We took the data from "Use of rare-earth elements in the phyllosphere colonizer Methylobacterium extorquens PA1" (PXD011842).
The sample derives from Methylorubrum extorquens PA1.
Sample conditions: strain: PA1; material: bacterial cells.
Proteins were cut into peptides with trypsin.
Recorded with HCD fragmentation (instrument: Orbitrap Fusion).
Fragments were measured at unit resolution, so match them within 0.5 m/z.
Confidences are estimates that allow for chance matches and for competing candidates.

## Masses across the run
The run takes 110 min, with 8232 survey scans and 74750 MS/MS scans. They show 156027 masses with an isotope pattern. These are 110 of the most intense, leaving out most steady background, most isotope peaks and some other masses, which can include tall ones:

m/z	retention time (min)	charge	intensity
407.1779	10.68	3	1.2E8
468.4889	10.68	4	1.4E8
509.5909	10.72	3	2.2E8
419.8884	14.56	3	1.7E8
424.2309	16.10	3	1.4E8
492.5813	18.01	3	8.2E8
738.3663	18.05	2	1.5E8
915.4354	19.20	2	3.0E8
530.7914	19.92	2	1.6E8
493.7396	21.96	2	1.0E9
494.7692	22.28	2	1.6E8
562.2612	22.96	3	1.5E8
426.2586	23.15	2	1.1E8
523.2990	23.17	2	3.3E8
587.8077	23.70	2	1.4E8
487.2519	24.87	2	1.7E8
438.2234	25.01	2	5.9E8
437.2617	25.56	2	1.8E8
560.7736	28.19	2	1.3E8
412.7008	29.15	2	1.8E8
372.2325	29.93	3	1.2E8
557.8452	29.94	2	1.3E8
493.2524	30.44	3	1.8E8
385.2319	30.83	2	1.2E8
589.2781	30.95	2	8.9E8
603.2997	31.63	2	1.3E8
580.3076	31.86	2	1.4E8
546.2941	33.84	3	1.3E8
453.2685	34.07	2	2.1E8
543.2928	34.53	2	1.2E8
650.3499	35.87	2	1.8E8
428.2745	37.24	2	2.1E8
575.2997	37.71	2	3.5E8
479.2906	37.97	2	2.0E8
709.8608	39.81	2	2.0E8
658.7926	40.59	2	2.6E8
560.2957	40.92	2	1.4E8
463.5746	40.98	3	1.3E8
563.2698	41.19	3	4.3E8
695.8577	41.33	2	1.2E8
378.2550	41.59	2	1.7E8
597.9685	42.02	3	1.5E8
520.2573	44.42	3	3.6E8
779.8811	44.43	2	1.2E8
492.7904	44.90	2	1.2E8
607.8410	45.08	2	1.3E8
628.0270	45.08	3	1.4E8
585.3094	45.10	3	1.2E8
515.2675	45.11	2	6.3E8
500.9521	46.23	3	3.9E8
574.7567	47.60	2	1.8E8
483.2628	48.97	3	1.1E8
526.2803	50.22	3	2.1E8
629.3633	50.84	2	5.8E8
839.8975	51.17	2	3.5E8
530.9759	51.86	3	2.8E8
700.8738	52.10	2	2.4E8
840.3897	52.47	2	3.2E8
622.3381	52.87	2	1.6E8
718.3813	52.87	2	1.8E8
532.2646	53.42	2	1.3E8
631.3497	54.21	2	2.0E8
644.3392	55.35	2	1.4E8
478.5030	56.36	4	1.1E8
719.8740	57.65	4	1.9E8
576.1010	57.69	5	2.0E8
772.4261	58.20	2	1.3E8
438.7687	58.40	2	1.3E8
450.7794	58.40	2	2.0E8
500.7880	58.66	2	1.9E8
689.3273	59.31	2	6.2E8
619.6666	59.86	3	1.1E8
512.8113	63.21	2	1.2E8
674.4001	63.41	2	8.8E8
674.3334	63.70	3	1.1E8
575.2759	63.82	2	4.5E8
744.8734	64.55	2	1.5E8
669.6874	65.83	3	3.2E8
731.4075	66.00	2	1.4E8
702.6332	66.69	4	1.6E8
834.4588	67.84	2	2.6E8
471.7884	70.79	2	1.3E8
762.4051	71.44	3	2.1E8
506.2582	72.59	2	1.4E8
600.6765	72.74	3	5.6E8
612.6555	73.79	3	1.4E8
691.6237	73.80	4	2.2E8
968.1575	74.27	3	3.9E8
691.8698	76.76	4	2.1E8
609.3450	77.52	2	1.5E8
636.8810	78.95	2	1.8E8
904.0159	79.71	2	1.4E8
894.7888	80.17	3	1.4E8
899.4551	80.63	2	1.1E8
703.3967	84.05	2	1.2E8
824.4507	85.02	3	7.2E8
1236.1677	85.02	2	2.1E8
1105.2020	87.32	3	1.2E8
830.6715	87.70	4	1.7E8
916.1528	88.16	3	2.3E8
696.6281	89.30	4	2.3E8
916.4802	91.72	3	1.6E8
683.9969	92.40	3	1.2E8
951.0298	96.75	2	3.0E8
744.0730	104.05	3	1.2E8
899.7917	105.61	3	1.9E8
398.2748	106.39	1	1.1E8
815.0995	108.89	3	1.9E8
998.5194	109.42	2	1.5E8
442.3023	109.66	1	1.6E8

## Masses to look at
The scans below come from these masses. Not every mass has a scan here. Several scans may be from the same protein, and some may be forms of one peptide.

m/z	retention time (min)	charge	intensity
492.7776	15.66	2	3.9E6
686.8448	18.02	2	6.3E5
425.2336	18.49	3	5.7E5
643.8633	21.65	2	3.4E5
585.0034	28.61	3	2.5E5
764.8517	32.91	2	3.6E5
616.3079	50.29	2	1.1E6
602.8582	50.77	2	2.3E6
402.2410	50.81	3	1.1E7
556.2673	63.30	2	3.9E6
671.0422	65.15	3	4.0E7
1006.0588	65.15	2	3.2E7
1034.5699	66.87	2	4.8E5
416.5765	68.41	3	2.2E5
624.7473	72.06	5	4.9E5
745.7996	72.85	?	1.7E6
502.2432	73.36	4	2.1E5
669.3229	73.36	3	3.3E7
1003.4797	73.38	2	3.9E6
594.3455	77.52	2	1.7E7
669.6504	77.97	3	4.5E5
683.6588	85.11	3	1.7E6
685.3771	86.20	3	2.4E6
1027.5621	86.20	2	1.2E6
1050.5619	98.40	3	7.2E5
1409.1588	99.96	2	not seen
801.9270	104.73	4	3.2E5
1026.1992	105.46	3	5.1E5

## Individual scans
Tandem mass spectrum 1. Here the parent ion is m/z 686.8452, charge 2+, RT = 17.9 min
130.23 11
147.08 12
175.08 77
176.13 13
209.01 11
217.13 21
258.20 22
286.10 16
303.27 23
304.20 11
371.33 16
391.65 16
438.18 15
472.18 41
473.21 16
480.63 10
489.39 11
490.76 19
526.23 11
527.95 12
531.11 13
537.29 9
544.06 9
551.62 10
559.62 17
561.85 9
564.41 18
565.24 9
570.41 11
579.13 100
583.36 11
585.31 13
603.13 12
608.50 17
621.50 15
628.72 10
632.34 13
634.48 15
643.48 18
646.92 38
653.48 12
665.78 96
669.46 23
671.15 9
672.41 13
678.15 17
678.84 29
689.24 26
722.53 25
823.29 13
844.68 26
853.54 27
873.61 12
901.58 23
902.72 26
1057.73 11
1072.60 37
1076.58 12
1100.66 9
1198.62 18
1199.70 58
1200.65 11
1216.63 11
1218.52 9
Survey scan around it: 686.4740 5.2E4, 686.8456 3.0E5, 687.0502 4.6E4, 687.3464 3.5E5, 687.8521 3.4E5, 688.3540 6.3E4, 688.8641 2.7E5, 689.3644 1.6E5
Assignment: SEAGSALREPAER
Confidence: 90%
Fragment ions:
130.23 11 none
147.08 12 none
175.08 77 y1+
176.13 13 none
209.01 11 none
217.13 21 b2+
258.20 22 none
286.10 16 y2-H2O+
303.27 23 none
304.20 11 none
371.33 16 none
391.65 16 none
438.18 15 none
472.18 41 y4+
473.21 16 y4+ isotope
480.63 10 none
489.39 11 none
490.76 19 none
526.23 11 none
527.95 12 none
531.11 13 none
537.29 9 none
544.06 9 none
551.62 10 none
559.62 17 none
561.85 9 none
564.41 18 none
565.24 9 none
570.41 11 none
579.13 100 y11++
583.36 11 y5-H2O+
585.31 13 none
603.13 12 none
608.50 17 none
621.50 15 none
628.72 10 none
632.34 13 none
634.48 15 none
643.48 18 y12++
646.92 38 none
653.48 12 none
665.78 96 none
669.46 23 none
671.15 9 none
672.41 13 none
678.15 17 parent-H2O++
678.84 29 none
689.24 26 none
722.53 25 none
823.29 13 none
844.68 26 none
853.54 27 y7-NH3+
873.61 12 none
901.58 23 b9+
902.72 26 none
1057.73 11 none
1072.60 37 none
1076.58 12 none
1100.66 9 none
1198.62 18 b12+
1199.70 58 none
1200.65 11 none
1216.63 11 none
1218.52 9 none

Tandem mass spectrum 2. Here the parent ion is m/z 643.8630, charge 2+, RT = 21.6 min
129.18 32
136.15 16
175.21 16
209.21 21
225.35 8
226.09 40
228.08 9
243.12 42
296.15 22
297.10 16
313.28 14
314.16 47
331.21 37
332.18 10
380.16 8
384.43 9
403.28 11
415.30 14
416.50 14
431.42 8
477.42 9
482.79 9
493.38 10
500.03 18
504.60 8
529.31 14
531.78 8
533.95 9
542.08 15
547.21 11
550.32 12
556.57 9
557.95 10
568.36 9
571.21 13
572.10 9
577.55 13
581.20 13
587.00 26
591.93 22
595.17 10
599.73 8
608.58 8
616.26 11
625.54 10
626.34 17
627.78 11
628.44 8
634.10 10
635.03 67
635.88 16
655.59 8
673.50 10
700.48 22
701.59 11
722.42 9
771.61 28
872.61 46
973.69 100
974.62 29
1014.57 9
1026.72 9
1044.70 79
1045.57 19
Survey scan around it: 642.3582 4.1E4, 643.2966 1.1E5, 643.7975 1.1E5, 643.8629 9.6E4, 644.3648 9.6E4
Assignment: NKATTAGNLLQR
Confidence: 99%
Fragment ions:
129.18 32 none
136.15 16 none
175.21 16 y1+
209.21 21 none
225.35 8 b2-H2O+
226.09 40 b2-NH3+
228.08 9 none
243.12 42 b2+
296.15 22 b3-H2O+
297.10 16 none
313.28 14 none
314.16 47 b3+
331.21 37 none
332.18 10 none
380.16 8 none
384.43 9 none
403.28 11 none
415.30 14 b4+
416.50 14 y3+
431.42 8 none
477.42 9 none
482.79 9 none
493.38 10 none
500.03 18 none
504.60 8 none
529.31 14 y4+
531.78 8 none
533.95 9 none
542.08 15 none
547.21 11 none
550.32 12 none
556.57 9 none
557.95 10 none
568.36 9 none
571.21 13 none
572.10 9 none
577.55 13 none
581.20 13 none
587.00 26 y11++
591.93 22 none
595.17 10 none
599.73 8 none
608.58 8 none
616.26 11 none
625.54 10 y5-H2O+
626.34 17 b7-H2O+ or y5-NH3+
627.78 11 none
628.44 8 none
634.10 10 none
635.03 67 parent-H2O++
635.88 16 none
655.59 8 none
673.50 10 none
700.48 22 y6+
701.59 11 y6+ isotope
722.42 9 none
771.61 28 y7+
872.61 46 y8+
973.69 100 y9+
974.62 29 y9+ isotope
1014.57 9 none
1026.72 9 none
1044.70 79 y10+
1045.57 19 y10+ isotope

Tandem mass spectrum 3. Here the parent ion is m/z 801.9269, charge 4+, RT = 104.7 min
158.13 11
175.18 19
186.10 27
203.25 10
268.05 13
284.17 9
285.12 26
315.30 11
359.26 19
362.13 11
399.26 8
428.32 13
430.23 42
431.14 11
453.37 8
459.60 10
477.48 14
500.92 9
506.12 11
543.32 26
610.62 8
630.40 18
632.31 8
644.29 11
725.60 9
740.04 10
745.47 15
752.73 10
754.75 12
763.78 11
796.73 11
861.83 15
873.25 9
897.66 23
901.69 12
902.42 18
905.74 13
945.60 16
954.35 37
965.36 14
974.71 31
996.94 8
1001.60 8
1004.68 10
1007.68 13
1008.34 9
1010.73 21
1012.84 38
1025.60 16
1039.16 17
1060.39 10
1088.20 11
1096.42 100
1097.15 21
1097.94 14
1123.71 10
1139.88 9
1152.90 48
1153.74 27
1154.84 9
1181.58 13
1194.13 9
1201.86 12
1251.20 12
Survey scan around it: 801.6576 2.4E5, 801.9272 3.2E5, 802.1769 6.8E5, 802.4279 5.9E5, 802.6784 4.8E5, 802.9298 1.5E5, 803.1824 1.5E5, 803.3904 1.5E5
Assignment: NAVVLAHNYQAPEIFHTVADIVGDSLALAR
Confidence: 90%
Fragment ions:
158.13 11 a2+ or y1-NH3+
175.18 19 y1+
186.10 27 b2+
203.25 10 none
268.05 13 none
284.17 9 none
285.12 26 b3+
315.30 11 none
359.26 19 y3+
362.13 11 none
399.26 8 none
428.32 13 none
430.23 42 y4+
431.14 11 y4+ isotope
453.37 8 none
459.60 10 none
477.48 14 none
500.92 9 none
506.12 11 none
543.32 26 y5+
610.62 8 none
630.40 18 y6+
632.31 8 none
644.29 11 none
725.60 9 none
740.04 10 none
745.47 15 y7+
752.73 10 none
754.75 12 none
763.78 11 none
796.73 11 none
861.83 15 none
873.25 9 none
897.66 23 none
901.69 12 none
902.42 18 none
905.74 13 none
945.60 16 none
954.35 37 none
965.36 14 none
974.71 31 none
996.94 8 none
1001.60 8 none
1004.68 10 none
1007.68 13 none
1008.34 9 none
1010.73 21 none
1012.84 38 y19++
1025.60 16 none
1039.16 17 none
1060.39 10 none
1088.20 11 none
1096.42 100 b20++
1097.15 21 none
1097.94 14 none
1123.71 10 none
1139.88 9 none
1152.90 48 b21++
1153.74 27 none
1154.84 9 none
1181.58 13 b11+
1194.13 9 none
1201.86 12 none
1251.20 12 none

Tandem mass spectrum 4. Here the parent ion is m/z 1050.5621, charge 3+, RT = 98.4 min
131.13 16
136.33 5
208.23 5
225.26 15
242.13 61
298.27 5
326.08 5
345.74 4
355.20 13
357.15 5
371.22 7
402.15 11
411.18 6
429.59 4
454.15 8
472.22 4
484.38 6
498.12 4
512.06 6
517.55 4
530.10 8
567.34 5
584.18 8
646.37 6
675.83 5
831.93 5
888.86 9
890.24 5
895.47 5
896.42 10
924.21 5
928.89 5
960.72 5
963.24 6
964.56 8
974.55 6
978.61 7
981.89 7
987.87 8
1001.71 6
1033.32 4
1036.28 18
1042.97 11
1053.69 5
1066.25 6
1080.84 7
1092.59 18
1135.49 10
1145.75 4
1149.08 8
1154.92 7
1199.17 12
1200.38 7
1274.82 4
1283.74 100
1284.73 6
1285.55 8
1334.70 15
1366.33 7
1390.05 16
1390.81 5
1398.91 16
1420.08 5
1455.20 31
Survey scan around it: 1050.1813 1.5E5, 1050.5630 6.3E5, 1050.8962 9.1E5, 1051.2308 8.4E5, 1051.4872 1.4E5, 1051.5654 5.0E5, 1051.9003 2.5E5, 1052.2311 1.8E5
Assignment: LQIETPATLIDVNRLPLAEVTDTEDGGLR
Confidence: 90%
Fragment ions:
131.13 16 none
136.33 5 none
208.23 5 none
225.26 15 b2-NH3+
242.13 61 b2+
298.27 5 none
326.08 5 none
345.74 4 none
355.20 13 b3+
357.15 5 none
371.22 7 none
402.15 11 y4+
411.18 6 none
429.59 4 none
454.15 8 none
472.22 4 none
484.38 6 b4+
498.12 4 none
512.06 6 none
517.55 4 none
530.10 8 none
567.34 5 b5-H2O+
584.18 8 none
646.37 6 y6+
675.83 5 none
831.93 5 none
888.86 9 none
890.24 5 none
895.47 5 none
896.42 10 none
924.21 5 none
928.89 5 none
960.72 5 none
963.24 6 y9+
964.56 8 none
974.55 6 none
978.61 7 none
981.89 7 none
987.87 8 none
1001.71 6 none
1033.32 4 none
1036.28 18 none
1042.97 11 none
1053.69 5 none
1066.25 6 none
1080.84 7 none
1092.59 18 none
1135.49 10 b21-H2O++
1145.75 4 none
1149.08 8 none
1154.92 7 none
1199.17 12 y22++
1200.38 7 none
1274.82 4 none
1283.74 100 none
1284.73 6 none
1285.55 8 none
1334.70 15 none
1366.33 7 none
1390.05 16 none
1390.81 5 none
1398.91 16 none
1420.08 5 none
1455.20 31 y27++

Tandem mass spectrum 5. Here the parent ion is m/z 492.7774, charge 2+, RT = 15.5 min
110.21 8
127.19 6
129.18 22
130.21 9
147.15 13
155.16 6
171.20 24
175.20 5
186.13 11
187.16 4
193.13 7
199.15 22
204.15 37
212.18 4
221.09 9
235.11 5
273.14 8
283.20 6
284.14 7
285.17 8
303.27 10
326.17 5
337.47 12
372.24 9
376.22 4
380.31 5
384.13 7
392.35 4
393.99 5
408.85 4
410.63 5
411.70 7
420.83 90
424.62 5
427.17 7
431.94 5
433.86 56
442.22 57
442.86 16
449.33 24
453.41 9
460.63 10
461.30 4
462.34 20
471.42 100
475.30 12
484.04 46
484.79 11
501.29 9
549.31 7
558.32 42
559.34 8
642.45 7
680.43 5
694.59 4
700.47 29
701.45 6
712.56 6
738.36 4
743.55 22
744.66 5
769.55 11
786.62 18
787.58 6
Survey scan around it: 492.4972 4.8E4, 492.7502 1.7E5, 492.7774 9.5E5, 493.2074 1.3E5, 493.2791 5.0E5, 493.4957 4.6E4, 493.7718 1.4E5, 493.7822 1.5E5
Assignment: TPGK(+43.01)GPTVGK
Confidence: 75%
Close rivals: (+43.01)-TPGKGPTVGK (confidence 15%)
Same sequence; the site is what is uncertain.
Fragment ions (best match):
110.21 8 none
127.19 6 none
129.18 22 y1-H2O+
130.21 9 none
147.15 13 y1+
155.16 6 none
171.20 24 a2+
175.20 5 none
186.13 11 y2-H2O+
187.16 4 none
193.13 7 none
199.15 22 b2+
204.15 37 y2+
212.18 4 none
221.09 9 none
235.11 5 none
273.14 8 none
283.20 6 none
284.14 7 none
285.17 8 y3-H2O+
303.27 10 y3+
326.17 5 none
337.47 12 none
372.24 9 none
376.22 4 none
380.31 5 none
384.13 7 none
392.35 4 none
393.99 5 none
408.85 4 none
410.63 5 none
411.70 7 none
420.83 90 none
424.62 5 none
427.17 7 b4+
431.94 5 none
433.86 56 none
442.22 57 y9++
442.86 16 none
449.33 24 none
453.41 9 none
460.63 10 none
461.30 4 none
462.34 20 none
471.42 100 none
475.30 12 none
484.04 46 parent-H2O++
484.79 11 none
501.29 9 y5+
549.31 7 none
558.32 42 y6+
559.34 8 y6+ isotope
642.45 7 none
680.43 5 none
694.59 4 none
700.47 29 none
701.45 6 none
712.56 6 none
738.36 4 none
743.55 22 none
744.66 5 none
769.55 11 none
786.62 18 y8+
787.58 6 y8+ isotope

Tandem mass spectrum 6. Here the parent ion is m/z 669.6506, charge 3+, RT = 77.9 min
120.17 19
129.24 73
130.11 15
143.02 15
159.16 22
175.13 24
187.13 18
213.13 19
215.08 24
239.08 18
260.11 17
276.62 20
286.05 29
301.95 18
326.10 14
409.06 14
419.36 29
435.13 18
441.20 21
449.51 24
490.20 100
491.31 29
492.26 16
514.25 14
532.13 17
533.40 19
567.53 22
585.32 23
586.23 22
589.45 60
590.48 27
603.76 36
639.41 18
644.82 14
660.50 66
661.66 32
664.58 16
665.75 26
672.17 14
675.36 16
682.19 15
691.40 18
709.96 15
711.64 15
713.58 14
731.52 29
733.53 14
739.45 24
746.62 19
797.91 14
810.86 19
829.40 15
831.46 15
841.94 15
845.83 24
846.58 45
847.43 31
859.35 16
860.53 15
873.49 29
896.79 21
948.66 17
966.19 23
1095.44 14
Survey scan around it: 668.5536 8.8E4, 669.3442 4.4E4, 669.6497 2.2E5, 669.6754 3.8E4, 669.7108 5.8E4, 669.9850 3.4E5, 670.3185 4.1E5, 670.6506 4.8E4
Assignment: KMPDLN(+0.98)C(+57.02)DSVDAAVAMIR
Confidence: 80%
Fragment ions:
120.17 19 none
129.24 73 none
130.11 15 none
143.02 15 none
159.16 22 none
175.13 24 y1+
187.13 18 none
213.13 19 none
215.08 24 none
239.08 18 none
260.11 17 none
276.62 20 none
286.05 29 none
301.95 18 none
326.10 14 none
409.06 14 none
419.36 29 y3+
435.13 18 none
441.20 21 none
449.51 24 none
490.20 100 y4+
491.31 29 y4+ isotope
492.26 16 none
514.25 14 none
532.13 17 b9++
533.40 19 none
567.53 22 none
585.32 23 b5+
586.23 22 none
589.45 60 y5+
590.48 27 y5+ isotope
603.76 36 none
639.41 18 none
644.82 14 none
660.50 66 y6+
661.66 32 y6+ isotope
664.58 16 none
665.75 26 none
672.17 14 none
675.36 16 none
682.19 15 none
691.40 18 none
709.96 15 b13++
711.64 15 none
713.58 14 none
731.52 29 y7+
733.53 14 none
739.45 24 none
746.62 19 none
797.91 14 none
810.86 19 none
829.40 15 none
831.46 15 none
841.94 15 none
845.83 24 none
846.58 45 y8+
847.43 31 y8+ isotope
859.35 16 none
860.53 15 none
873.49 29 none
896.79 21 none
948.66 17 none
966.19 23 none
1095.44 14 none

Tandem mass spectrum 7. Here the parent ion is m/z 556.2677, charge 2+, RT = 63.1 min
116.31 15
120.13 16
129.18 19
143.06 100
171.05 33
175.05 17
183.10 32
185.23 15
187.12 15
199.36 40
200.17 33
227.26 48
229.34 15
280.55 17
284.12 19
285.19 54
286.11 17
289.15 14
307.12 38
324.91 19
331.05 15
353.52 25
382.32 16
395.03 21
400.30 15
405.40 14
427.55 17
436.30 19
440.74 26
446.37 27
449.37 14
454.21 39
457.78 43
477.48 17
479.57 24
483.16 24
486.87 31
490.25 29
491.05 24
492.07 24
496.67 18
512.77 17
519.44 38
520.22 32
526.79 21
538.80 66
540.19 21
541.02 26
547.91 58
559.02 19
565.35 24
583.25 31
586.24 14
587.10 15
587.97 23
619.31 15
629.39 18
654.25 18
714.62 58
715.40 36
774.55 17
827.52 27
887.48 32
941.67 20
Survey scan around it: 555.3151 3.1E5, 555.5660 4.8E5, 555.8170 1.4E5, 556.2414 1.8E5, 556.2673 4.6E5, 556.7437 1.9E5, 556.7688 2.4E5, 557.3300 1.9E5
Assignment: GLNIMEFC(+57.02)K
Confidence: 99%
Fragment ions:
116.31 15 none
120.13 16 imm(F)
129.18 19 y1-H2O+
143.06 100 a2+
171.05 33 b2+
175.05 17 none
183.10 32 none
185.23 15 none
187.12 15 none
199.36 40 none
200.17 33 none
227.26 48 none
229.34 15 none
280.55 17 none
284.12 19 none
285.19 54 b3+
286.11 17 none
289.15 14 y2-H2O+
307.12 38 y2+
324.91 19 none
331.05 15 none
353.52 25 none
382.32 16 none
395.03 21 none
400.30 15 none
405.40 14 none
427.55 17 none
436.30 19 y3-H2O+
440.74 26 none
446.37 27 none
449.37 14 none
454.21 39 y3+
457.78 43 none
477.48 17 none
479.57 24 none
483.16 24 none
486.87 31 none
490.25 29 none
491.05 24 none
492.07 24 none
496.67 18 none
512.77 17 none
519.44 38 none
520.22 32 none
526.79 21 none
538.80 66 none
540.19 21 none
541.02 26 none
547.91 58 none
559.02 19 none
565.35 24 none
583.25 31 y4+
586.24 14 none
587.10 15 none
587.97 23 none
619.31 15 none
629.39 18 none
654.25 18 none
714.62 58 none
715.40 36 none
774.55 17 none
827.52 27 y6+
887.48 32 none
941.67 20 none

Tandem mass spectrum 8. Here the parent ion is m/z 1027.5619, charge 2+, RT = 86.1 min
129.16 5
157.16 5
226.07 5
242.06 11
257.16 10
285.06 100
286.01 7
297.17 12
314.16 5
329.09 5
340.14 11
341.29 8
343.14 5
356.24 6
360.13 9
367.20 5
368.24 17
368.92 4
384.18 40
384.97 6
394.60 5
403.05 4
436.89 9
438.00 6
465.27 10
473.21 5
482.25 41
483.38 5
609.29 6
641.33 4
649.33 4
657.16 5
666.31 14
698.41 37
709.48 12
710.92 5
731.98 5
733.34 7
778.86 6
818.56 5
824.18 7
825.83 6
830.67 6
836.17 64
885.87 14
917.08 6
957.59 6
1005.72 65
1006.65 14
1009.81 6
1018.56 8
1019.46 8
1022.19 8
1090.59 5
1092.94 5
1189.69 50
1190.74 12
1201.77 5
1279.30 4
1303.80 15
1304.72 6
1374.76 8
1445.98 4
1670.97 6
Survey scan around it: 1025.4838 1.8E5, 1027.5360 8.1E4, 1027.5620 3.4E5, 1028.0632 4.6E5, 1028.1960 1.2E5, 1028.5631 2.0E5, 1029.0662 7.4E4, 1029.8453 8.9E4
Assignment: (+43.01)-LQVPAGAANPSPPIGPALGQR
Confidence: 85%
Fragment ions:
129.16 5 a1+
157.16 5 none
226.07 5 none
242.06 11 none
257.16 10 a2+
285.06 100 b2+
286.01 7 none
297.17 12 none
314.16 5 none
329.09 5 none
340.14 11 none
341.29 8 none
343.14 5 y3-NH3+
356.24 6 a3+
360.13 9 y3+
367.20 5 b3-NH3+
368.24 17 none
368.92 4 none
384.18 40 b3+
384.97 6 none
394.60 5 none
403.05 4 none
436.89 9 none
438.00 6 none
465.27 10 none
473.21 5 y4+
482.25 41 none
483.38 5 none
609.29 6 b6+
641.33 4 y6+
649.33 4 none
657.16 5 none
666.31 14 none
698.41 37 y7+
709.48 12 none
710.92 5 none
731.98 5 none
733.34 7 b8-H2O+
778.86 6 none
818.56 5 none
824.18 7 none
825.83 6 none
830.67 6 none
836.17 64 y18++
885.87 14 y19++
917.08 6 none
957.59 6 none
1005.72 65 y10+
1006.65 14 y10+ isotope
1009.81 6 none
1018.56 8 parent-H2O++
1019.46 8 parent-NH3++
1022.19 8 none
1090.59 5 none
1092.94 5 none
1189.69 50 y12+
1190.74 12 y12+ isotope
1201.77 5 none
1279.30 4 none
1303.80 15 y13+
1304.72 6 y13+ isotope
1374.76 8 y14+
1445.98 4 y15+
1670.97 6 y18+

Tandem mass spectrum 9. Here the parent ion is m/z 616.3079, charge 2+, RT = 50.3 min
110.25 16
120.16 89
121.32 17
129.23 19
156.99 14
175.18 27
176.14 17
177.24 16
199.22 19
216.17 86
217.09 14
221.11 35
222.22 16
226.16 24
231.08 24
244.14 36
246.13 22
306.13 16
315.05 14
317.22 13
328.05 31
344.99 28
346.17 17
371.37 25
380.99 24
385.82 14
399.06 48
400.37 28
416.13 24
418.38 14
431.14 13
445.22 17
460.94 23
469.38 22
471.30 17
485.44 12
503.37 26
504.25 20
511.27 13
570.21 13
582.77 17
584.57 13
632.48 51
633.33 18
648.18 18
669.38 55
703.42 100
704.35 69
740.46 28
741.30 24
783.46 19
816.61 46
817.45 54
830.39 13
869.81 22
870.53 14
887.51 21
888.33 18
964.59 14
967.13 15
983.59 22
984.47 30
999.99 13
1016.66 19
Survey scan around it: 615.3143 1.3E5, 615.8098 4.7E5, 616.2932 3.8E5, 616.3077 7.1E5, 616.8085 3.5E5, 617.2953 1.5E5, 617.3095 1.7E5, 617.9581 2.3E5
Assignment: TNEALAEWAAR
Confidence: 99%
Fragment ions:
110.25 16 none
120.16 89 none
121.32 17 none
129.23 19 none
156.99 14 none
175.18 27 y1+
176.14 17 none
177.24 16 none
199.22 19 b2-NH3+
216.17 86 b2+
217.09 14 none
221.11 35 none
222.22 16 none
226.16 24 none
231.08 24 none
244.14 36 none
246.13 22 y2+
306.13 16 none
315.05 14 none
317.22 13 y3+ or a3+
328.05 31 b3-NH3+
344.99 28 none
346.17 17 none
371.37 25 none
380.99 24 none
385.82 14 none
399.06 48 none
400.37 28 none
416.13 24 b4+
418.38 14 none
431.14 13 none
445.22 17 none
460.94 23 none
469.38 22 none
471.30 17 none
485.44 12 none
503.37 26 y4+
504.25 20 none
511.27 13 b5-H2O+
570.21 13 none
582.77 17 none
584.57 13 none
632.48 51 y5+
633.33 18 y5+ isotope
648.18 18 none
669.38 55 none
703.42 100 y6+
704.35 69 none
740.46 28 none
741.30 24 none
783.46 19 none
816.61 46 y7+
817.45 54 none
830.39 13 none
869.81 22 none
870.53 14 y8-NH3+
887.51 21 y8+
888.33 18 none
964.59 14 none
967.13 15 none
983.59 22 none
984.47 30 none
999.99 13 none
1016.66 19 y9+

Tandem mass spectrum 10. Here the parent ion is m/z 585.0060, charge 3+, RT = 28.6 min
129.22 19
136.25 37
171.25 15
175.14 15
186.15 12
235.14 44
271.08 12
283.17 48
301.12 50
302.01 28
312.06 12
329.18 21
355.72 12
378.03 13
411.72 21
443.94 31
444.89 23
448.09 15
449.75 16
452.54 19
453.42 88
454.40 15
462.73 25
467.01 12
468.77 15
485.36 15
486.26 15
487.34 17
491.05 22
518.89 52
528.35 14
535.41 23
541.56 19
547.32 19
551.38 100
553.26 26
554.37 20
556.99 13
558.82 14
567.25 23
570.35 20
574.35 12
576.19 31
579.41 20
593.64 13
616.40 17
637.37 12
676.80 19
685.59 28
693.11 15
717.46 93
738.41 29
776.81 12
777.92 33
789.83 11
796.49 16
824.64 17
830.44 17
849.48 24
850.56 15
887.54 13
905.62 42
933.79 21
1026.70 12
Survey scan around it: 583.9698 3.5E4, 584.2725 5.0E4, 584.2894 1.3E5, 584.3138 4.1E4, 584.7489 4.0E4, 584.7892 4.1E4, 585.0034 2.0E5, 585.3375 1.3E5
Assignment: TPGKGPTVGKITEAQLR
Confidence: 98%
Fragment ions:
129.22 19 none
136.25 37 none
171.25 15 none
175.14 15 y1+
186.15 12 none
235.14 44 none
271.08 12 none
283.17 48 none
301.12 50 none
302.01 28 none
312.06 12 none
329.18 21 none
355.72 12 none
378.03 13 none
411.72 21 none
443.94 31 none
444.89 23 none
448.09 15 none
449.75 16 none
452.54 19 none
453.42 88 b10-H2O++
454.40 15 none
462.73 25 b10++
467.01 12 none
468.77 15 none
485.36 15 none
486.26 15 none
487.34 17 y4+
491.05 22 none
518.89 52 b11++
528.35 14 none
535.41 23 none
541.56 19 none
547.32 19 none
551.38 100 y16+++
553.26 26 none
554.37 20 none
556.99 13 none
558.82 14 none
567.25 23 none
570.35 20 none
574.35 12 none
576.19 31 none
579.41 20 none
593.64 13 none
616.40 17 y5+
637.37 12 none
676.80 19 none
685.59 28 y13++
693.11 15 none
717.46 93 y6+
738.41 29 b8+
776.81 12 none
777.92 33 y15++
789.83 11 b16++
796.49 16 none
824.64 17 none
830.44 17 y7+
849.48 24 none
850.56 15 none
887.54 13 none
905.62 42 none
933.79 21 none
1026.70 12 none

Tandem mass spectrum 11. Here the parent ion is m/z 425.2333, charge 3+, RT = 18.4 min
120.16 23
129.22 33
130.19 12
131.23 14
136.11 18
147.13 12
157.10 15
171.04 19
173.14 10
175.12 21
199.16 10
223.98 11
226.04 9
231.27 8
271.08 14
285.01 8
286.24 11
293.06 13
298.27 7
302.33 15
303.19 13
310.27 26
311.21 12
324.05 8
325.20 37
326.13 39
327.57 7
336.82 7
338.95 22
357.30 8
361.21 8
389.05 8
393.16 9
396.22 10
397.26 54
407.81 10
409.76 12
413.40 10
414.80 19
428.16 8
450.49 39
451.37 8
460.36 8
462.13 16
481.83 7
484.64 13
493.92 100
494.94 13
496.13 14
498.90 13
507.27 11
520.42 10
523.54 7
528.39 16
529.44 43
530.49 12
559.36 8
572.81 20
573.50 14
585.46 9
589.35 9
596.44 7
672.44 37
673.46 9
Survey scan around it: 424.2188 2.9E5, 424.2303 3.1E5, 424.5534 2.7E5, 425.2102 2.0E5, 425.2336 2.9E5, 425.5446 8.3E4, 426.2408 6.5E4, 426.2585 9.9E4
Assignment: ESASARPLTVSR
Confidence: 99%
Fragment ions:
120.16 23 none
129.22 33 none
130.19 12 none
131.23 14 none
136.11 18 none
147.13 12 none
157.10 15 y1-H2O+
171.04 19 none
173.14 10 none
175.12 21 y1+
199.16 10 none
223.98 11 none
226.04 9 none
231.27 8 none
271.08 14 none
285.01 8 none
286.24 11 none
293.06 13 none
298.27 7 none
302.33 15 none
303.19 13 none
310.27 26 none
311.21 12 none
324.05 8 none
325.20 37 none
326.13 39 none
327.57 7 none
336.82 7 y6++
338.95 22 none
357.30 8 none
361.21 8 y3+
389.05 8 none
393.16 9 none
396.22 10 none
397.26 54 none
407.81 10 none
409.76 12 none
413.40 10 none
414.80 19 y7++
428.16 8 b5-H2O+
450.49 39 y8++
451.37 8 none
460.36 8 none
462.13 16 y4+
481.83 7 none
484.64 13 none
493.92 100 y9++
494.94 13 none
496.13 14 none
498.90 13 none
507.27 11 none
520.42 10 none
523.54 7 none
528.39 16 none
529.44 43 y10++
530.49 12 none
559.36 8 none
572.81 20 y11++
573.50 14 none
585.46 9 none
589.35 9 none
596.44 7 none
672.44 37 y6+
673.46 9 y6+ isotope

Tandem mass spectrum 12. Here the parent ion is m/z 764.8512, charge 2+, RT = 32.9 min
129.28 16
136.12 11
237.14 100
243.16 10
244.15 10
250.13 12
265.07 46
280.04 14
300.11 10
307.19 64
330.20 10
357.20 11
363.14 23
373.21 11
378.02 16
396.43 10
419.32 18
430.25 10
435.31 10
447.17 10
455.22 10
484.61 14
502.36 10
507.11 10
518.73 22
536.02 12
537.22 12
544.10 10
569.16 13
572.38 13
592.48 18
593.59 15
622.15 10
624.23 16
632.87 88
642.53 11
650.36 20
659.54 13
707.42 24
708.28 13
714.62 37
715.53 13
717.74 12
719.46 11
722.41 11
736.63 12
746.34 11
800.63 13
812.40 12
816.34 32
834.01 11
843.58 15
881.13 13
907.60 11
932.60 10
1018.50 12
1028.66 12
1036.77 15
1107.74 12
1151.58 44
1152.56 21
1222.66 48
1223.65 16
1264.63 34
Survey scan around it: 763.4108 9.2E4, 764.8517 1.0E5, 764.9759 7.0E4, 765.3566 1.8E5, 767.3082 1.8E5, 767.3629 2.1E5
Assignment: TYLDETVREDC(+57.02)K
Confidence: 99%
Fragment ions:
129.28 16 none
136.12 11 imm(Y)
237.14 100 a2+
243.16 10 none
244.15 10 none
250.13 12 none
265.07 46 b2+
280.04 14 none
300.11 10 none
307.19 64 y2+
330.20 10 none
357.20 11 none
363.14 23 none
373.21 11 none
378.02 16 none
396.43 10 none
419.32 18 none
430.25 10 none
435.31 10 none
447.17 10 none
455.22 10 none
484.61 14 none
502.36 10 none
507.11 10 none
518.73 22 none
536.02 12 none
537.22 12 none
544.10 10 none
569.16 13 none
572.38 13 none
592.48 18 none
593.59 15 none
622.15 10 none
624.23 16 none
632.87 88 y10++
642.53 11 none
650.36 20 none
659.54 13 none
707.42 24 y5+
708.28 13 y5+ isotope
714.62 37 y11++
715.53 13 none
717.74 12 none
719.46 11 none
722.41 11 none
736.63 12 none
746.34 11 none
800.63 13 none
812.40 12 none
816.34 32 none
834.01 11 none
843.58 15 none
881.13 13 none
907.60 11 y7+
932.60 10 none
1018.50 12 y8-H2O+
1028.66 12 none
1036.77 15 none
1107.74 12 b9+
1151.58 44 y9+
1152.56 21 y9+ isotope
1222.66 48 b10+
1223.65 16 b10+ isotope
1264.63 34 y10+

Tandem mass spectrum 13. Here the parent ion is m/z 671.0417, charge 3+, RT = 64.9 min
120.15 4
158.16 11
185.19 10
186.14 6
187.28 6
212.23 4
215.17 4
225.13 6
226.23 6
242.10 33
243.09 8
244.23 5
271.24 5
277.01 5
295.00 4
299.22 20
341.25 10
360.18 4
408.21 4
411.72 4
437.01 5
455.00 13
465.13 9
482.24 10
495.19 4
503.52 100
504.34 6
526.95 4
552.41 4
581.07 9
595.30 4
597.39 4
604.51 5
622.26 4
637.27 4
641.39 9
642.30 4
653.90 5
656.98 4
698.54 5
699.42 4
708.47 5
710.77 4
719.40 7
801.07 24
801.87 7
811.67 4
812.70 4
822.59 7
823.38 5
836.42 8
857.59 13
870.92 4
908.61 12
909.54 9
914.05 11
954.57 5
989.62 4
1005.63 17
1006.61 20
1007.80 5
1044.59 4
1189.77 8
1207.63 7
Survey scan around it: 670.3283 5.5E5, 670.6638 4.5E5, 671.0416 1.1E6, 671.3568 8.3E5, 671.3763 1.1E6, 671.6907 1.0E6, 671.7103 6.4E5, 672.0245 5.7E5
Against scan 8, the neutral mass is about 43.01 Da lighter. Shared peaks include scan 8's y3+, y6+, y7+, y10+ and y12+. Moved by the same mass: that scan's b2+ to 242.10, b3+ to 341.25.
Assignment: LQVPAGAANPSPPIGPALGQR
Confidence: 99%
Fragment ions:
120.15 4 none
158.16 11 y1-NH3+
185.19 10 none
186.14 6 none
187.28 6 none
212.23 4 none
215.17 4 none
225.13 6 b2-NH3+
226.23 6 none
242.10 33 b2+
243.09 8 none
244.23 5 none
271.24 5 none
277.01 5 none
295.00 4 none
299.22 20 none
341.25 10 b3+
360.18 4 y3+
408.21 4 none
411.72 4 none
437.01 5 none
455.00 13 y9++
465.13 9 none
482.24 10 none
495.19 4 none
503.52 100 y10++
504.34 6 none
526.95 4 none
552.41 4 b12++
581.07 9 none
595.30 4 y12++
597.39 4 none
604.51 5 none
622.26 4 none
637.27 4 none
641.39 9 y6+
642.30 4 y6+ isotope
653.90 5 none
656.98 4 none
698.54 5 y7+
699.42 4 none
708.47 5 b8+
710.77 4 none
719.40 7 none
801.07 24 none
801.87 7 none
811.67 4 y8+
812.70 4 none
822.59 7 b9+
823.38 5 none
836.42 8 none
857.59 13 none
870.92 4 none
908.61 12 y9+
909.54 9 y9+ isotope
914.05 11 none
954.57 5 none
989.62 4 none
1005.63 17 y10+
1006.61 20 b11+
1007.80 5 b11+ isotope
1044.59 4 none
1189.77 8 y12+
1207.63 7 none

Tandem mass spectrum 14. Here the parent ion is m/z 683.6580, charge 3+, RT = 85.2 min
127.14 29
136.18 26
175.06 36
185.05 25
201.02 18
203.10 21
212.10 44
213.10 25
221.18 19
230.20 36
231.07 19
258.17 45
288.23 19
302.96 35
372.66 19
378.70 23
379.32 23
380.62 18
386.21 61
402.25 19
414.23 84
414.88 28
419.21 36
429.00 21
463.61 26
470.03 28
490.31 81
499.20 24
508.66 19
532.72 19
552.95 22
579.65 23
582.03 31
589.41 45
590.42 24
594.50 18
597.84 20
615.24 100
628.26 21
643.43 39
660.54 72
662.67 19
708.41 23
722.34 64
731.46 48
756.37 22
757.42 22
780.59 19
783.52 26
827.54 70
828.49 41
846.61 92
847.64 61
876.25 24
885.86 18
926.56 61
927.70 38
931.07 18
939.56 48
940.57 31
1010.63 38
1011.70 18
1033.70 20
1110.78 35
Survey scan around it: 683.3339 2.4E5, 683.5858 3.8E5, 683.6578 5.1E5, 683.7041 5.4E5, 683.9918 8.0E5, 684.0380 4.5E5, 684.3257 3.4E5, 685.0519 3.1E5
Assignment: (+43.01)-KMPDLNC(+57.02)DSVDAAVAMIR
Confidence: 65%
Close rivals: K(+43.01)MPDLNC(+57.02)DSVDAAVAMIR (confidence 20%)
Same sequence; the site is what is uncertain.
Fragment ions (best match):
127.14 29 none
136.18 26 none
175.06 36 y1+
185.05 25 none
201.02 18 none
203.10 21 none
212.10 44 none
213.10 25 none
221.18 19 none
230.20 36 none
231.07 19 none
258.17 45 b4++
288.23 19 y2+
302.96 35 none
372.66 19 none
378.70 23 none
379.32 23 none
380.62 18 none
386.21 61 none
402.25 19 y3-NH3+
414.23 84 none
414.88 28 none
419.21 36 y3+
429.00 21 none
463.61 26 none
470.03 28 none
490.31 81 y4+
499.20 24 none
508.66 19 none
532.72 19 none
552.95 22 b9++
579.65 23 none
582.03 31 none
589.41 45 y5+
590.42 24 none
594.50 18 none
597.84 20 none
615.24 100 none
628.26 21 b5+
643.43 39 none
660.54 72 y6+
662.67 19 none
708.41 23 none
722.34 64 none
731.46 48 y7+
756.37 22 none
757.42 22 none
780.59 19 b14++
783.52 26 none
827.54 70 none
828.49 41 none
846.61 92 y8+
847.64 61 y8+ isotope
876.25 24 none
885.86 18 none
926.56 61 none
927.70 38 none
931.07 18 none
939.56 48 y17++
940.57 31 none
1010.63 38 none
1011.70 18 none
1033.70 20 none
1110.78 35 none

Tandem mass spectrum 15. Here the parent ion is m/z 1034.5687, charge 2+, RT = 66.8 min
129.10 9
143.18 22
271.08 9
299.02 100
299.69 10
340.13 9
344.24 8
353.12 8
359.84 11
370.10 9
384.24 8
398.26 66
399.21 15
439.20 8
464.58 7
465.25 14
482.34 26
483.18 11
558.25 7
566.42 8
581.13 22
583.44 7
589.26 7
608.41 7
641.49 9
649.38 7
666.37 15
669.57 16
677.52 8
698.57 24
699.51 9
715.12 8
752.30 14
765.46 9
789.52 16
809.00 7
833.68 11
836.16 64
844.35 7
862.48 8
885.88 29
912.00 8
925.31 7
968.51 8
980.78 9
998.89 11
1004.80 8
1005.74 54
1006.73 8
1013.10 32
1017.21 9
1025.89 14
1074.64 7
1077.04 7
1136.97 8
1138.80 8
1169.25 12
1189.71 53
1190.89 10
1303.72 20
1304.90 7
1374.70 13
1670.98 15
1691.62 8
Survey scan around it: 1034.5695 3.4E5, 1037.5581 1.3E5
Against scan 13, this peptide measures about 57.02 Da heavier. The peaks in common include that scan's y6+, y7+, y10+ and y12+. Shifted by that mass: scan 13's b2+ to 299.02, b3+ to 398.26, b8+ to 765.46.
Assignment: (+57.02)-LQVPAGAANPSPPIGPALGQR
Confidence: 70%
Fragment ions:
129.10 9 none
143.18 22 a1+
271.08 9 a2+
299.02 100 b2+
299.69 10 none
340.13 9 none
344.24 8 none
353.12 8 none
359.84 11 none
370.10 9 a3+
384.24 8 none
398.26 66 b3+
399.21 15 b3+ isotope
439.20 8 none
464.58 7 none
465.25 14 none
482.34 26 none
483.18 11 none
558.25 7 none
566.42 8 b5+
581.13 22 none
583.44 7 none
589.26 7 none
608.41 7 none
641.49 9 y6+
649.38 7 none
666.37 15 a7+
669.57 16 none
677.52 8 b7-NH3+
698.57 24 y7+
699.51 9 y7+ isotope
715.12 8 none
752.30 14 y16++
765.46 9 b8+
789.52 16 none
809.00 7 none
833.68 11 none
836.16 64 y18++
844.35 7 none
862.48 8 b9-NH3+
885.88 29 y19++
912.00 8 none
925.31 7 none
968.51 8 none
980.78 9 none
998.89 11 none
1004.80 8 none
1005.74 54 y10+
1006.73 8 y10+ isotope
1013.10 32 none
1017.21 9 none
1025.89 14 parent-H2O++
1074.64 7 y11-H2O+
1077.04 7 none
1136.97 8 none
1138.80 8 none
1169.25 12 none
1189.71 53 y12+
1190.89 10 y12+ isotope
1303.72 20 y13+
1304.90 7 y13+ isotope
1374.70 13 y14+
1670.98 15 y18+
1691.62 8 none

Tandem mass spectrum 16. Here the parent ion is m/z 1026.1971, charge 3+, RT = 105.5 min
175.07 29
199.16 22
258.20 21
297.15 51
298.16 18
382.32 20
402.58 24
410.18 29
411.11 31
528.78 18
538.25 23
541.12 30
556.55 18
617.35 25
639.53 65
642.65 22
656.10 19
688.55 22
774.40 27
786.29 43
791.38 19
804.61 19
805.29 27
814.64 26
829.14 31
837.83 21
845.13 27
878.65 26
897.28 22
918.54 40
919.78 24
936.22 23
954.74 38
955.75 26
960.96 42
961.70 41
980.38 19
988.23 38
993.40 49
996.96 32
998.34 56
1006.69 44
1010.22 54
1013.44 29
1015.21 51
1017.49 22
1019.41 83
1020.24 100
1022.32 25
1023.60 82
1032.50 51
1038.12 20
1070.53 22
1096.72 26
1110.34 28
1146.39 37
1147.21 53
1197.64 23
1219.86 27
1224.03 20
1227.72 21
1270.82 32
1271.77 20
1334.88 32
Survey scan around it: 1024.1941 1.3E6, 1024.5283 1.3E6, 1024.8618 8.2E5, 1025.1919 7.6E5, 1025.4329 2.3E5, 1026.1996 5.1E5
Assignment: (-17.03)-QANLQTFDLAAPLTVVTDRPPPEPFAER
Confidence: 90%
Fragment ions:
175.07 29 y1+
199.16 22 none
258.20 21 none
297.15 51 b3+
298.16 18 none
382.32 20 a4+
402.58 24 none
410.18 29 b4+
411.11 31 none
528.78 18 none
538.25 23 b5+
541.12 30 none
556.55 18 none
617.35 25 none
639.53 65 b6+
642.65 22 none
656.10 19 y11++
688.55 22 y19+++
774.40 27 none
786.29 43 b7+
791.38 19 none
804.61 19 none
805.29 27 y14++
814.64 26 none
829.14 31 none
837.83 21 none
845.13 27 none
878.65 26 none
897.28 22 none
918.54 40 none
919.78 24 none
936.22 23 none
954.74 38 none
955.75 26 none
960.96 42 y17++
961.70 41 none
980.38 19 none
988.23 38 none
993.40 49 none
996.96 32 y18++
998.34 56 none
1006.69 44 none
1010.22 54 none
1013.44 29 none
1015.21 51 none
1017.49 22 none
1019.41 83 b19++
1020.24 100 none
1022.32 25 none
1023.60 82 none
1032.50 51 y19++
1038.12 20 none
1070.53 22 none
1096.72 26 none
1110.34 28 none
1146.39 37 y21++
1147.21 53 none
1197.64 23 none
1219.86 27 y22++
1224.03 20 none
1227.72 21 none
1270.82 32 none
1271.77 20 none
1334.88 32 none

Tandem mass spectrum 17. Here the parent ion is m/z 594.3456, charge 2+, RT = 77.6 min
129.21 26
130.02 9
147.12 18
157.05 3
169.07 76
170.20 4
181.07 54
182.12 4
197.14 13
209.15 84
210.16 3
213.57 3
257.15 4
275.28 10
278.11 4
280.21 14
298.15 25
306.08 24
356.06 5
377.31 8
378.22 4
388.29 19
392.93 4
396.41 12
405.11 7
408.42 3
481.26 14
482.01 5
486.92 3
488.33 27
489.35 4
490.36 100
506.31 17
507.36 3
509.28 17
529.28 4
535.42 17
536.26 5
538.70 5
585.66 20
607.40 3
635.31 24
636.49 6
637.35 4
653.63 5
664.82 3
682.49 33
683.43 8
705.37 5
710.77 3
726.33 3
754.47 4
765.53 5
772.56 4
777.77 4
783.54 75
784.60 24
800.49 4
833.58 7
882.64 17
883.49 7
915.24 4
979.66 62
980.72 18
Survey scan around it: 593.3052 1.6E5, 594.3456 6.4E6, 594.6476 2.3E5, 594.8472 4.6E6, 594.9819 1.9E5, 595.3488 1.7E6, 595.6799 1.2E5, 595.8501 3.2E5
Assignment: (-17.03)-QPPVTFFLKK
Confidence: 99%
Fragment ions:
129.21 26 y1-H2O+
130.02 9 none
147.12 18 y1+
157.05 3 none
169.07 76 none
170.20 4 none
181.07 54 a2+
182.12 4 none
197.14 13 none
209.15 84 b2+
210.16 3 none
213.57 3 none
257.15 4 y2-H2O+
275.28 10 y2+
278.11 4 a3+
280.21 14 none
298.15 25 none
306.08 24 b3+
356.06 5 none
377.31 8 a4+
378.22 4 none
388.29 19 b4-NH3+ or y3+
392.93 4 none
396.41 12 none
405.11 7 none
408.42 3 none
481.26 14 none
482.01 5 none
486.92 3 none
488.33 27 b5-H2O+
489.35 4 none
490.36 100 y8++
506.31 17 b5+
507.36 3 b5+ isotope
509.28 17 none
529.28 4 none
535.42 17 y4+
536.26 5 y4+ isotope
538.70 5 none
585.66 20 parent-H2O++
607.40 3 none
635.31 24 b6-H2O+
636.49 6 none
637.35 4 none
653.63 5 none
664.82 3 none
682.49 33 y5+
683.43 8 y5+ isotope
705.37 5 none
710.77 3 none
726.33 3 none
754.47 4 none
765.53 5 y6-H2O+
772.56 4 none
777.77 4 none
783.54 75 y6+
784.60 24 y6+ isotope
800.49 4 b7+
833.58 7 none
882.64 17 y7+
883.49 7 y7+ isotope
915.24 4 none
979.66 62 y8+
980.72 18 y8+ isotope

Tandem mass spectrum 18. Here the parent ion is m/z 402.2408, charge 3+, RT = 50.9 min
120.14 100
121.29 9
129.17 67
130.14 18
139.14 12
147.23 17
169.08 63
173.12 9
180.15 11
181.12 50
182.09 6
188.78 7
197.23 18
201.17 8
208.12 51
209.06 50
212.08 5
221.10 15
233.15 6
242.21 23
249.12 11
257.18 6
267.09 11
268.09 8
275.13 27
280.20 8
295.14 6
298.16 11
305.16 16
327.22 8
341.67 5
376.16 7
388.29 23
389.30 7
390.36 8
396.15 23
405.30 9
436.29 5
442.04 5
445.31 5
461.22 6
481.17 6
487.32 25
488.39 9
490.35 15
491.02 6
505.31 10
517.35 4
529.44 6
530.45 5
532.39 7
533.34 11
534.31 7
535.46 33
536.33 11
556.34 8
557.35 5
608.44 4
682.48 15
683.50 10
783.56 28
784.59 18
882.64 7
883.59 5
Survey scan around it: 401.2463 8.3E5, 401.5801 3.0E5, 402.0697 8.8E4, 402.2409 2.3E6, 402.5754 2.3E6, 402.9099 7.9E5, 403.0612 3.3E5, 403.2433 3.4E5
Relative to scan 17, the neutral mass is about 17.02 Da heavier. Shared peaks include that scan's y1+, y2+, y4+, y5+, y6+, y7+ and y8++.
Assignment: QPPVTFFLKK
Confidence: 99%
Fragment ions:
120.14 100 imm(F)
121.29 9 none
129.17 67 y1-H2O+
130.14 18 none
139.14 12 none
147.23 17 y1+
169.08 63 none
173.12 9 none
180.15 11 none
181.12 50 none
182.09 6 none
188.78 7 none
197.23 18 none
201.17 8 none
208.12 51 b2-H2O+
209.06 50 none
212.08 5 none
221.10 15 none
233.15 6 none
242.21 23 none
249.12 11 none
257.18 6 y2-H2O+
267.09 11 none
268.09 8 none
275.13 27 y2+
280.20 8 none
295.14 6 none
298.16 11 none
305.16 16 b3-H2O+
327.22 8 none
341.67 5 none
376.16 7 none
388.29 23 y3+
389.30 7 y3+ isotope
390.36 8 none
396.15 23 none
405.30 9 b4-NH3+
436.29 5 none
442.04 5 y7++
445.31 5 none
461.22 6 none
481.17 6 none
487.32 25 none
488.39 9 none
490.35 15 y8++
491.02 6 none
505.31 10 b5-H2O+
517.35 4 y4-H2O+
529.44 6 none
530.45 5 none
532.39 7 none
533.34 11 none
534.31 7 none
535.46 33 y4+
536.33 11 y4+ isotope
556.34 8 none
557.35 5 none
608.44 4 none
682.48 15 y5+
683.50 10 none
783.56 28 y6+
784.59 18 y6+ isotope
882.64 7 y7+
883.59 5 none

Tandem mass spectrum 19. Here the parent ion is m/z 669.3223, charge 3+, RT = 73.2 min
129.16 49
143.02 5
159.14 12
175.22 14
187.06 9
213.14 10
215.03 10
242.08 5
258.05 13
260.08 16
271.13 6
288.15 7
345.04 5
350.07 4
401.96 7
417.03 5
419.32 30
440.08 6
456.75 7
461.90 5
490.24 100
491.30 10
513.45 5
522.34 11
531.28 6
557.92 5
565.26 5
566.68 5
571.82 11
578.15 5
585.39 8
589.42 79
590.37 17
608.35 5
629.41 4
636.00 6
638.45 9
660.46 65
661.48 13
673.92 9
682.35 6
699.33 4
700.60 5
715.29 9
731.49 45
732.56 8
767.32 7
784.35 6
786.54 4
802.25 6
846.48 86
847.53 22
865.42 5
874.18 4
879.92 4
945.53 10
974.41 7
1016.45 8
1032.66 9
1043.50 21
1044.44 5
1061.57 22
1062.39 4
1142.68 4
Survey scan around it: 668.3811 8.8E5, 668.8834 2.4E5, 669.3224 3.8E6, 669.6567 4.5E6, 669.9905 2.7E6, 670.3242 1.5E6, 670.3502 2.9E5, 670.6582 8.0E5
Assignment: KMPDLNC(+57.02)DSVDAAVAMIR
Confidence: 99%
Fragment ions:
129.16 49 none
143.02 5 none
159.14 12 none
175.22 14 y1+
187.06 9 none
213.14 10 none
215.03 10 none
242.08 5 none
258.05 13 none
260.08 16 b2+
271.13 6 none
288.15 7 y2+
345.04 5 none
350.07 4 none
401.96 7 none
417.03 5 none
419.32 30 y3+
440.08 6 none
456.75 7 none
461.90 5 none
490.24 100 y4+
491.30 10 y4+ isotope
513.45 5 none
522.34 11 b9-H2O++
531.28 6 b9++
557.92 5 none
565.26 5 none
566.68 5 none
571.82 11 b10-H2O++
578.15 5 none
585.39 8 b5+
589.42 79 y5+
590.37 17 y5+ isotope
608.35 5 none
629.41 4 b11-H2O++
636.00 6 none
638.45 9 b11++
660.46 65 y6+
661.48 13 y6+ isotope
673.92 9 b12++
682.35 6 b6-NH3+
699.33 4 b6+
700.60 5 none
715.29 9 none
731.49 45 y7+
732.56 8 y7+ isotope
767.32 7 none
784.35 6 none
786.54 4 none
802.25 6 none
846.48 86 y8+
847.53 22 y8+ isotope
865.42 5 none
874.18 4 y16++
879.92 4 none
945.53 10 y9+
974.41 7 b8+
1016.45 8 none
1032.66 9 y10+
1043.50 21 b9-H2O+
1044.44 5 none
1061.57 22 b9+
1062.39 4 b9+ isotope
1142.68 4 none

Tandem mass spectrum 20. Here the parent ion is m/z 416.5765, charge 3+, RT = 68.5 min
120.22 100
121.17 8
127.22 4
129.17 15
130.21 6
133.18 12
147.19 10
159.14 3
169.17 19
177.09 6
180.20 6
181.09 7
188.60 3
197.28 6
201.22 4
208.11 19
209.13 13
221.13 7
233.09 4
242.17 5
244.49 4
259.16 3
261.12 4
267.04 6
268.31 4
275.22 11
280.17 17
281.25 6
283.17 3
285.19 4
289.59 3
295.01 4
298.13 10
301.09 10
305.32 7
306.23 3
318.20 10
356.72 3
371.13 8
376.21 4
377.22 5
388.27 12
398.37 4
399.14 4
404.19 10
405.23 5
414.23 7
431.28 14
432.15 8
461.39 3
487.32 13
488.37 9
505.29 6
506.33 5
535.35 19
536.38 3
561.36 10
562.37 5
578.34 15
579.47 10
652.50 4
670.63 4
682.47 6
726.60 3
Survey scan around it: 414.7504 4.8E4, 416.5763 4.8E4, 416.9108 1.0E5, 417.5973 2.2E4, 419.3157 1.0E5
Relative to scan 18, this peptide measures about 43.01 Da heavier. Shared peaks include that scan's y1+. Shifted by that mass: that scan's y2+ to 318.20, y3+ to 431.28, y4+ to 578.34.
Assignment: QPPVTFFLK(+43.01)K
Confidence: 90%
Fragment ions:
120.22 100 imm(F)
121.17 8 none
127.22 4 none
129.17 15 y1-H2O+
130.21 6 none
133.18 12 none
147.19 10 y1+
159.14 3 none
169.17 19 none
177.09 6 none
180.20 6 none
181.09 7 none
188.60 3 none
197.28 6 none
201.22 4 none
208.11 19 b2-H2O+
209.13 13 none
221.13 7 none
233.09 4 none
242.17 5 none
244.49 4 none
259.16 3 none
261.12 4 none
267.04 6 none
268.31 4 none
275.22 11 none
280.17 17 none
281.25 6 none
283.17 3 none
285.19 4 none
289.59 3 none
295.01 4 none
298.13 10 none
301.09 10 y2-NH3+
305.32 7 none
306.23 3 none
318.20 10 y2+
356.72 3 none
371.13 8 none
376.21 4 none
377.22 5 none
388.27 12 none
398.37 4 none
399.14 4 none
404.19 10 b4-H2O+
405.23 5 none
414.23 7 none
431.28 14 y3+
432.15 8 none
461.39 3 none
487.32 13 none
488.37 9 none
505.29 6 none
506.33 5 none
535.35 19 none
536.38 3 none
561.36 10 y4-NH3+
562.37 5 y4-NH3+ isotope
578.34 15 y4+
579.47 10 none
652.50 4 none
670.63 4 none
682.47 6 none
726.60 3 none

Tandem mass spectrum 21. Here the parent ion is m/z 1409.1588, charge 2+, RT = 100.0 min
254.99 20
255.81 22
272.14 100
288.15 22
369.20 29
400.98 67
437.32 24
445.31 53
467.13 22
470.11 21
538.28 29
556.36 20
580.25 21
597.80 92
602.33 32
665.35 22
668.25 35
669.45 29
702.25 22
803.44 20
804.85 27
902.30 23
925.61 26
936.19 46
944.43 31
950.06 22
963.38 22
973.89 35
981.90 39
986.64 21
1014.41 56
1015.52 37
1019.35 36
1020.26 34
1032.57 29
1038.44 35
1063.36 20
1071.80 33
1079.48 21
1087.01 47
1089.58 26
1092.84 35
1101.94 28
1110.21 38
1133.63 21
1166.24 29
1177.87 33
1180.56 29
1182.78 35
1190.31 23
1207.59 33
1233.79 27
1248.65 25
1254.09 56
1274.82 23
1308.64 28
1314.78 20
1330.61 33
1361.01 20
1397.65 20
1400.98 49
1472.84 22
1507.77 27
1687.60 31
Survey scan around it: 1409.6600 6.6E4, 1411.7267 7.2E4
Assignment: ITGETVFSDLQTEFAYAC(+57.02)DAPVEPR as its M+1 isotope
Confidence: 90%
Fragment ions:
254.99 20 none
255.81 22 none
272.14 100 y2+ or b3+
288.15 22 none
369.20 29 none
400.98 67 b4+ or y3+
437.32 24 none
445.31 53 none
467.13 22 none
470.11 21 none
538.28 29 none
556.36 20 none
580.25 21 y5-NH3+
597.80 92 none
602.33 32 none
665.35 22 none
668.25 35 y6+
669.45 29 none
702.25 22 none
803.44 20 none
804.85 27 none
902.30 23 none
925.61 26 none
936.19 46 none
944.43 31 none
950.06 22 none
963.38 22 none
973.89 35 none
981.90 39 none
986.64 21 none
1014.41 56 y9+
1015.52 37 y9+ isotope
1019.35 36 none
1020.26 34 none
1032.57 29 none
1038.44 35 none
1063.36 20 b10+
1071.80 33 none
1079.48 21 none
1087.01 47 none
1089.58 26 none
1092.84 35 none
1101.94 28 none
1110.21 38 none
1133.63 21 none
1166.24 29 none
1177.87 33 none
1180.56 29 none
1182.78 35 none
1190.31 23 none
1207.59 33 none
1233.79 27 none
1248.65 25 y11+
1254.09 56 none
1274.82 23 none
1308.64 28 none
1314.78 20 none
1330.61 33 none
1361.01 20 none
1397.65 20 none
1400.98 49 none
1472.84 22 none
1507.77 27 none
1687.60 31 none

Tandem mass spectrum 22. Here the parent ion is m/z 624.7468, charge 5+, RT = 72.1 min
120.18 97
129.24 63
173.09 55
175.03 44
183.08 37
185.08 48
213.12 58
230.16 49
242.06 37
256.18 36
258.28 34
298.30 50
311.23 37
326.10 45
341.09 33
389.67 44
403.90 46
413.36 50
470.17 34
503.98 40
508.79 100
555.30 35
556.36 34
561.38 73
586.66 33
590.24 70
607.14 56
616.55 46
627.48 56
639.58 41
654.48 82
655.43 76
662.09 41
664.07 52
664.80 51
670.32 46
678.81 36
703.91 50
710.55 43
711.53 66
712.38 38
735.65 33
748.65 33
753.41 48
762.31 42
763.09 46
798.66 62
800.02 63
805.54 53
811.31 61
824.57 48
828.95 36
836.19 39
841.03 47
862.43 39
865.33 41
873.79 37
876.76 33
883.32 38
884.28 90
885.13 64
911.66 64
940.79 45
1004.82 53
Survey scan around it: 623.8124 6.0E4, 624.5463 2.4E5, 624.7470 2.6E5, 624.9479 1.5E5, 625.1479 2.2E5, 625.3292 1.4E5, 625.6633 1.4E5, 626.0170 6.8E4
Assignment: no reliable match

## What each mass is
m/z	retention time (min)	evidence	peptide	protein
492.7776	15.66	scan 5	TPGK(+43.01)GPTVGK (site uncertain)	rplK
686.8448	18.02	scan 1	SEAGSALREPAER	nadA
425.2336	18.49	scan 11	ESASARPLTVSR	ABC transporter ATP-binding protein (A0AAX3W9B8)
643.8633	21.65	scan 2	NKATTAGNLLQR	Xanthine dehydrogenase (A0A1S1NYJ1)
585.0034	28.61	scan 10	TPGKGPTVGKITEAQLR	rplK
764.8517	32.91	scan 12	TYLDETVREDC(+57.02)K	Lipoprotein (A0A1S1P1J2)
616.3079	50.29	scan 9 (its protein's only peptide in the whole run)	TNEALAEWAAR	Uncharacterized protein (A0A2N9AZ30) (rests on one peptide)
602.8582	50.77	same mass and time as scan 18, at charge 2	QPPVTFFLKK	rplK
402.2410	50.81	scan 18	QPPVTFFLKK	rplK
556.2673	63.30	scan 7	GLNIMEFC(+57.02)K	rplK
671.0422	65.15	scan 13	LQVPAGAANPSPPIGPALGQR	rplK
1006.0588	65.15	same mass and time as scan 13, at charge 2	LQVPAGAANPSPPIGPALGQR	rplK
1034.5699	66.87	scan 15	(+57.02)-LQVPAGAANPSPPIGPALGQR (uncertain)	rplK, if the peptide is right
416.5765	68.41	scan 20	QPPVTFFLK(+43.01)K	rplK
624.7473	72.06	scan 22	unknown	-
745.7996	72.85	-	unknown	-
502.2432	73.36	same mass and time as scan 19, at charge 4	KMPDLNC(+57.02)DSVDAAVAMIR	rplK
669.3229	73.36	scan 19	KMPDLNC(+57.02)DSVDAAVAMIR	rplK
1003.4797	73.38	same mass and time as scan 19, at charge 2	KMPDLNC(+57.02)DSVDAAVAMIR	rplK
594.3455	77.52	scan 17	(-17.03)-QPPVTFFLKK	rplK
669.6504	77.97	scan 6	KMPDLN(+0.98)C(+57.02)DSVDAAVAMIR (uncertain)	rplK, if the peptide is right
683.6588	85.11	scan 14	(+43.01)-KMPDLNC(+57.02)DSVDAAVAMIR (site uncertain)	rplK
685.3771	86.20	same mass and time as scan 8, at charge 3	(+43.01)-LQVPAGAANPSPPIGPALGQR	rplK
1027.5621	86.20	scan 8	(+43.01)-LQVPAGAANPSPPIGPALGQR	rplK
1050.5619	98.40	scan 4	LQIETPATLIDVNRLPLAEVTDTEDGGLR	Xanthine dehydrogenase (A0A1S1NYJ1)
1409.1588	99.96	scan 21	ITGETVFSDLQTEFAYAC(+57.02)DAPVEPR as its M+1 isotope	Lipoprotein (A0A1S1P1J2)
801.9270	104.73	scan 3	NAVVLAHNYQAPEIFHTVADIVGDSLALAR	nadA
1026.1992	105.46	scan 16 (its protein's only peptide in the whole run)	(-17.03)-QANLQTFDLAAPLTVVTDRPPPEPFAER	DeoR/GlpR transcriptional regulator (A0A1P8QIQ2) (rests on one peptide)

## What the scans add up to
- Scans 1 and 3: 2 peptides of Quinolinate synthase (nadA, A0AAX3W8X3, Methylorubrum extorquens). These scans cover residues 2-14 and 52-81 of its 347 residues.
- Scans 2 and 4: 2 peptides of Xanthine dehydrogenase (BK022_16685, A0A1S1NYJ1, Methylorubrum extorquens). These scans cover residues 40-68 and 105-116 of its 324 residues.
- Scans 5, 7, 8, 10, 13, 14, 17, 18, 19 and 20: 6 peptides of Large ribosomal subunit protein uL11 (rplK, A9W8M0, Methylorubrum extorquens). These scans cover residues 11-40, 73-82, 98-114 and 120-137 of its 149 residues. Scans 6 and 15 may belong here too.
- Scans 12 and 21: 2 peptides of Lipoprotein (BK022_09385, A0A1S1P1J2, Methylorubrum extorquens). These scans cover residues 98-134 of its 148 residues.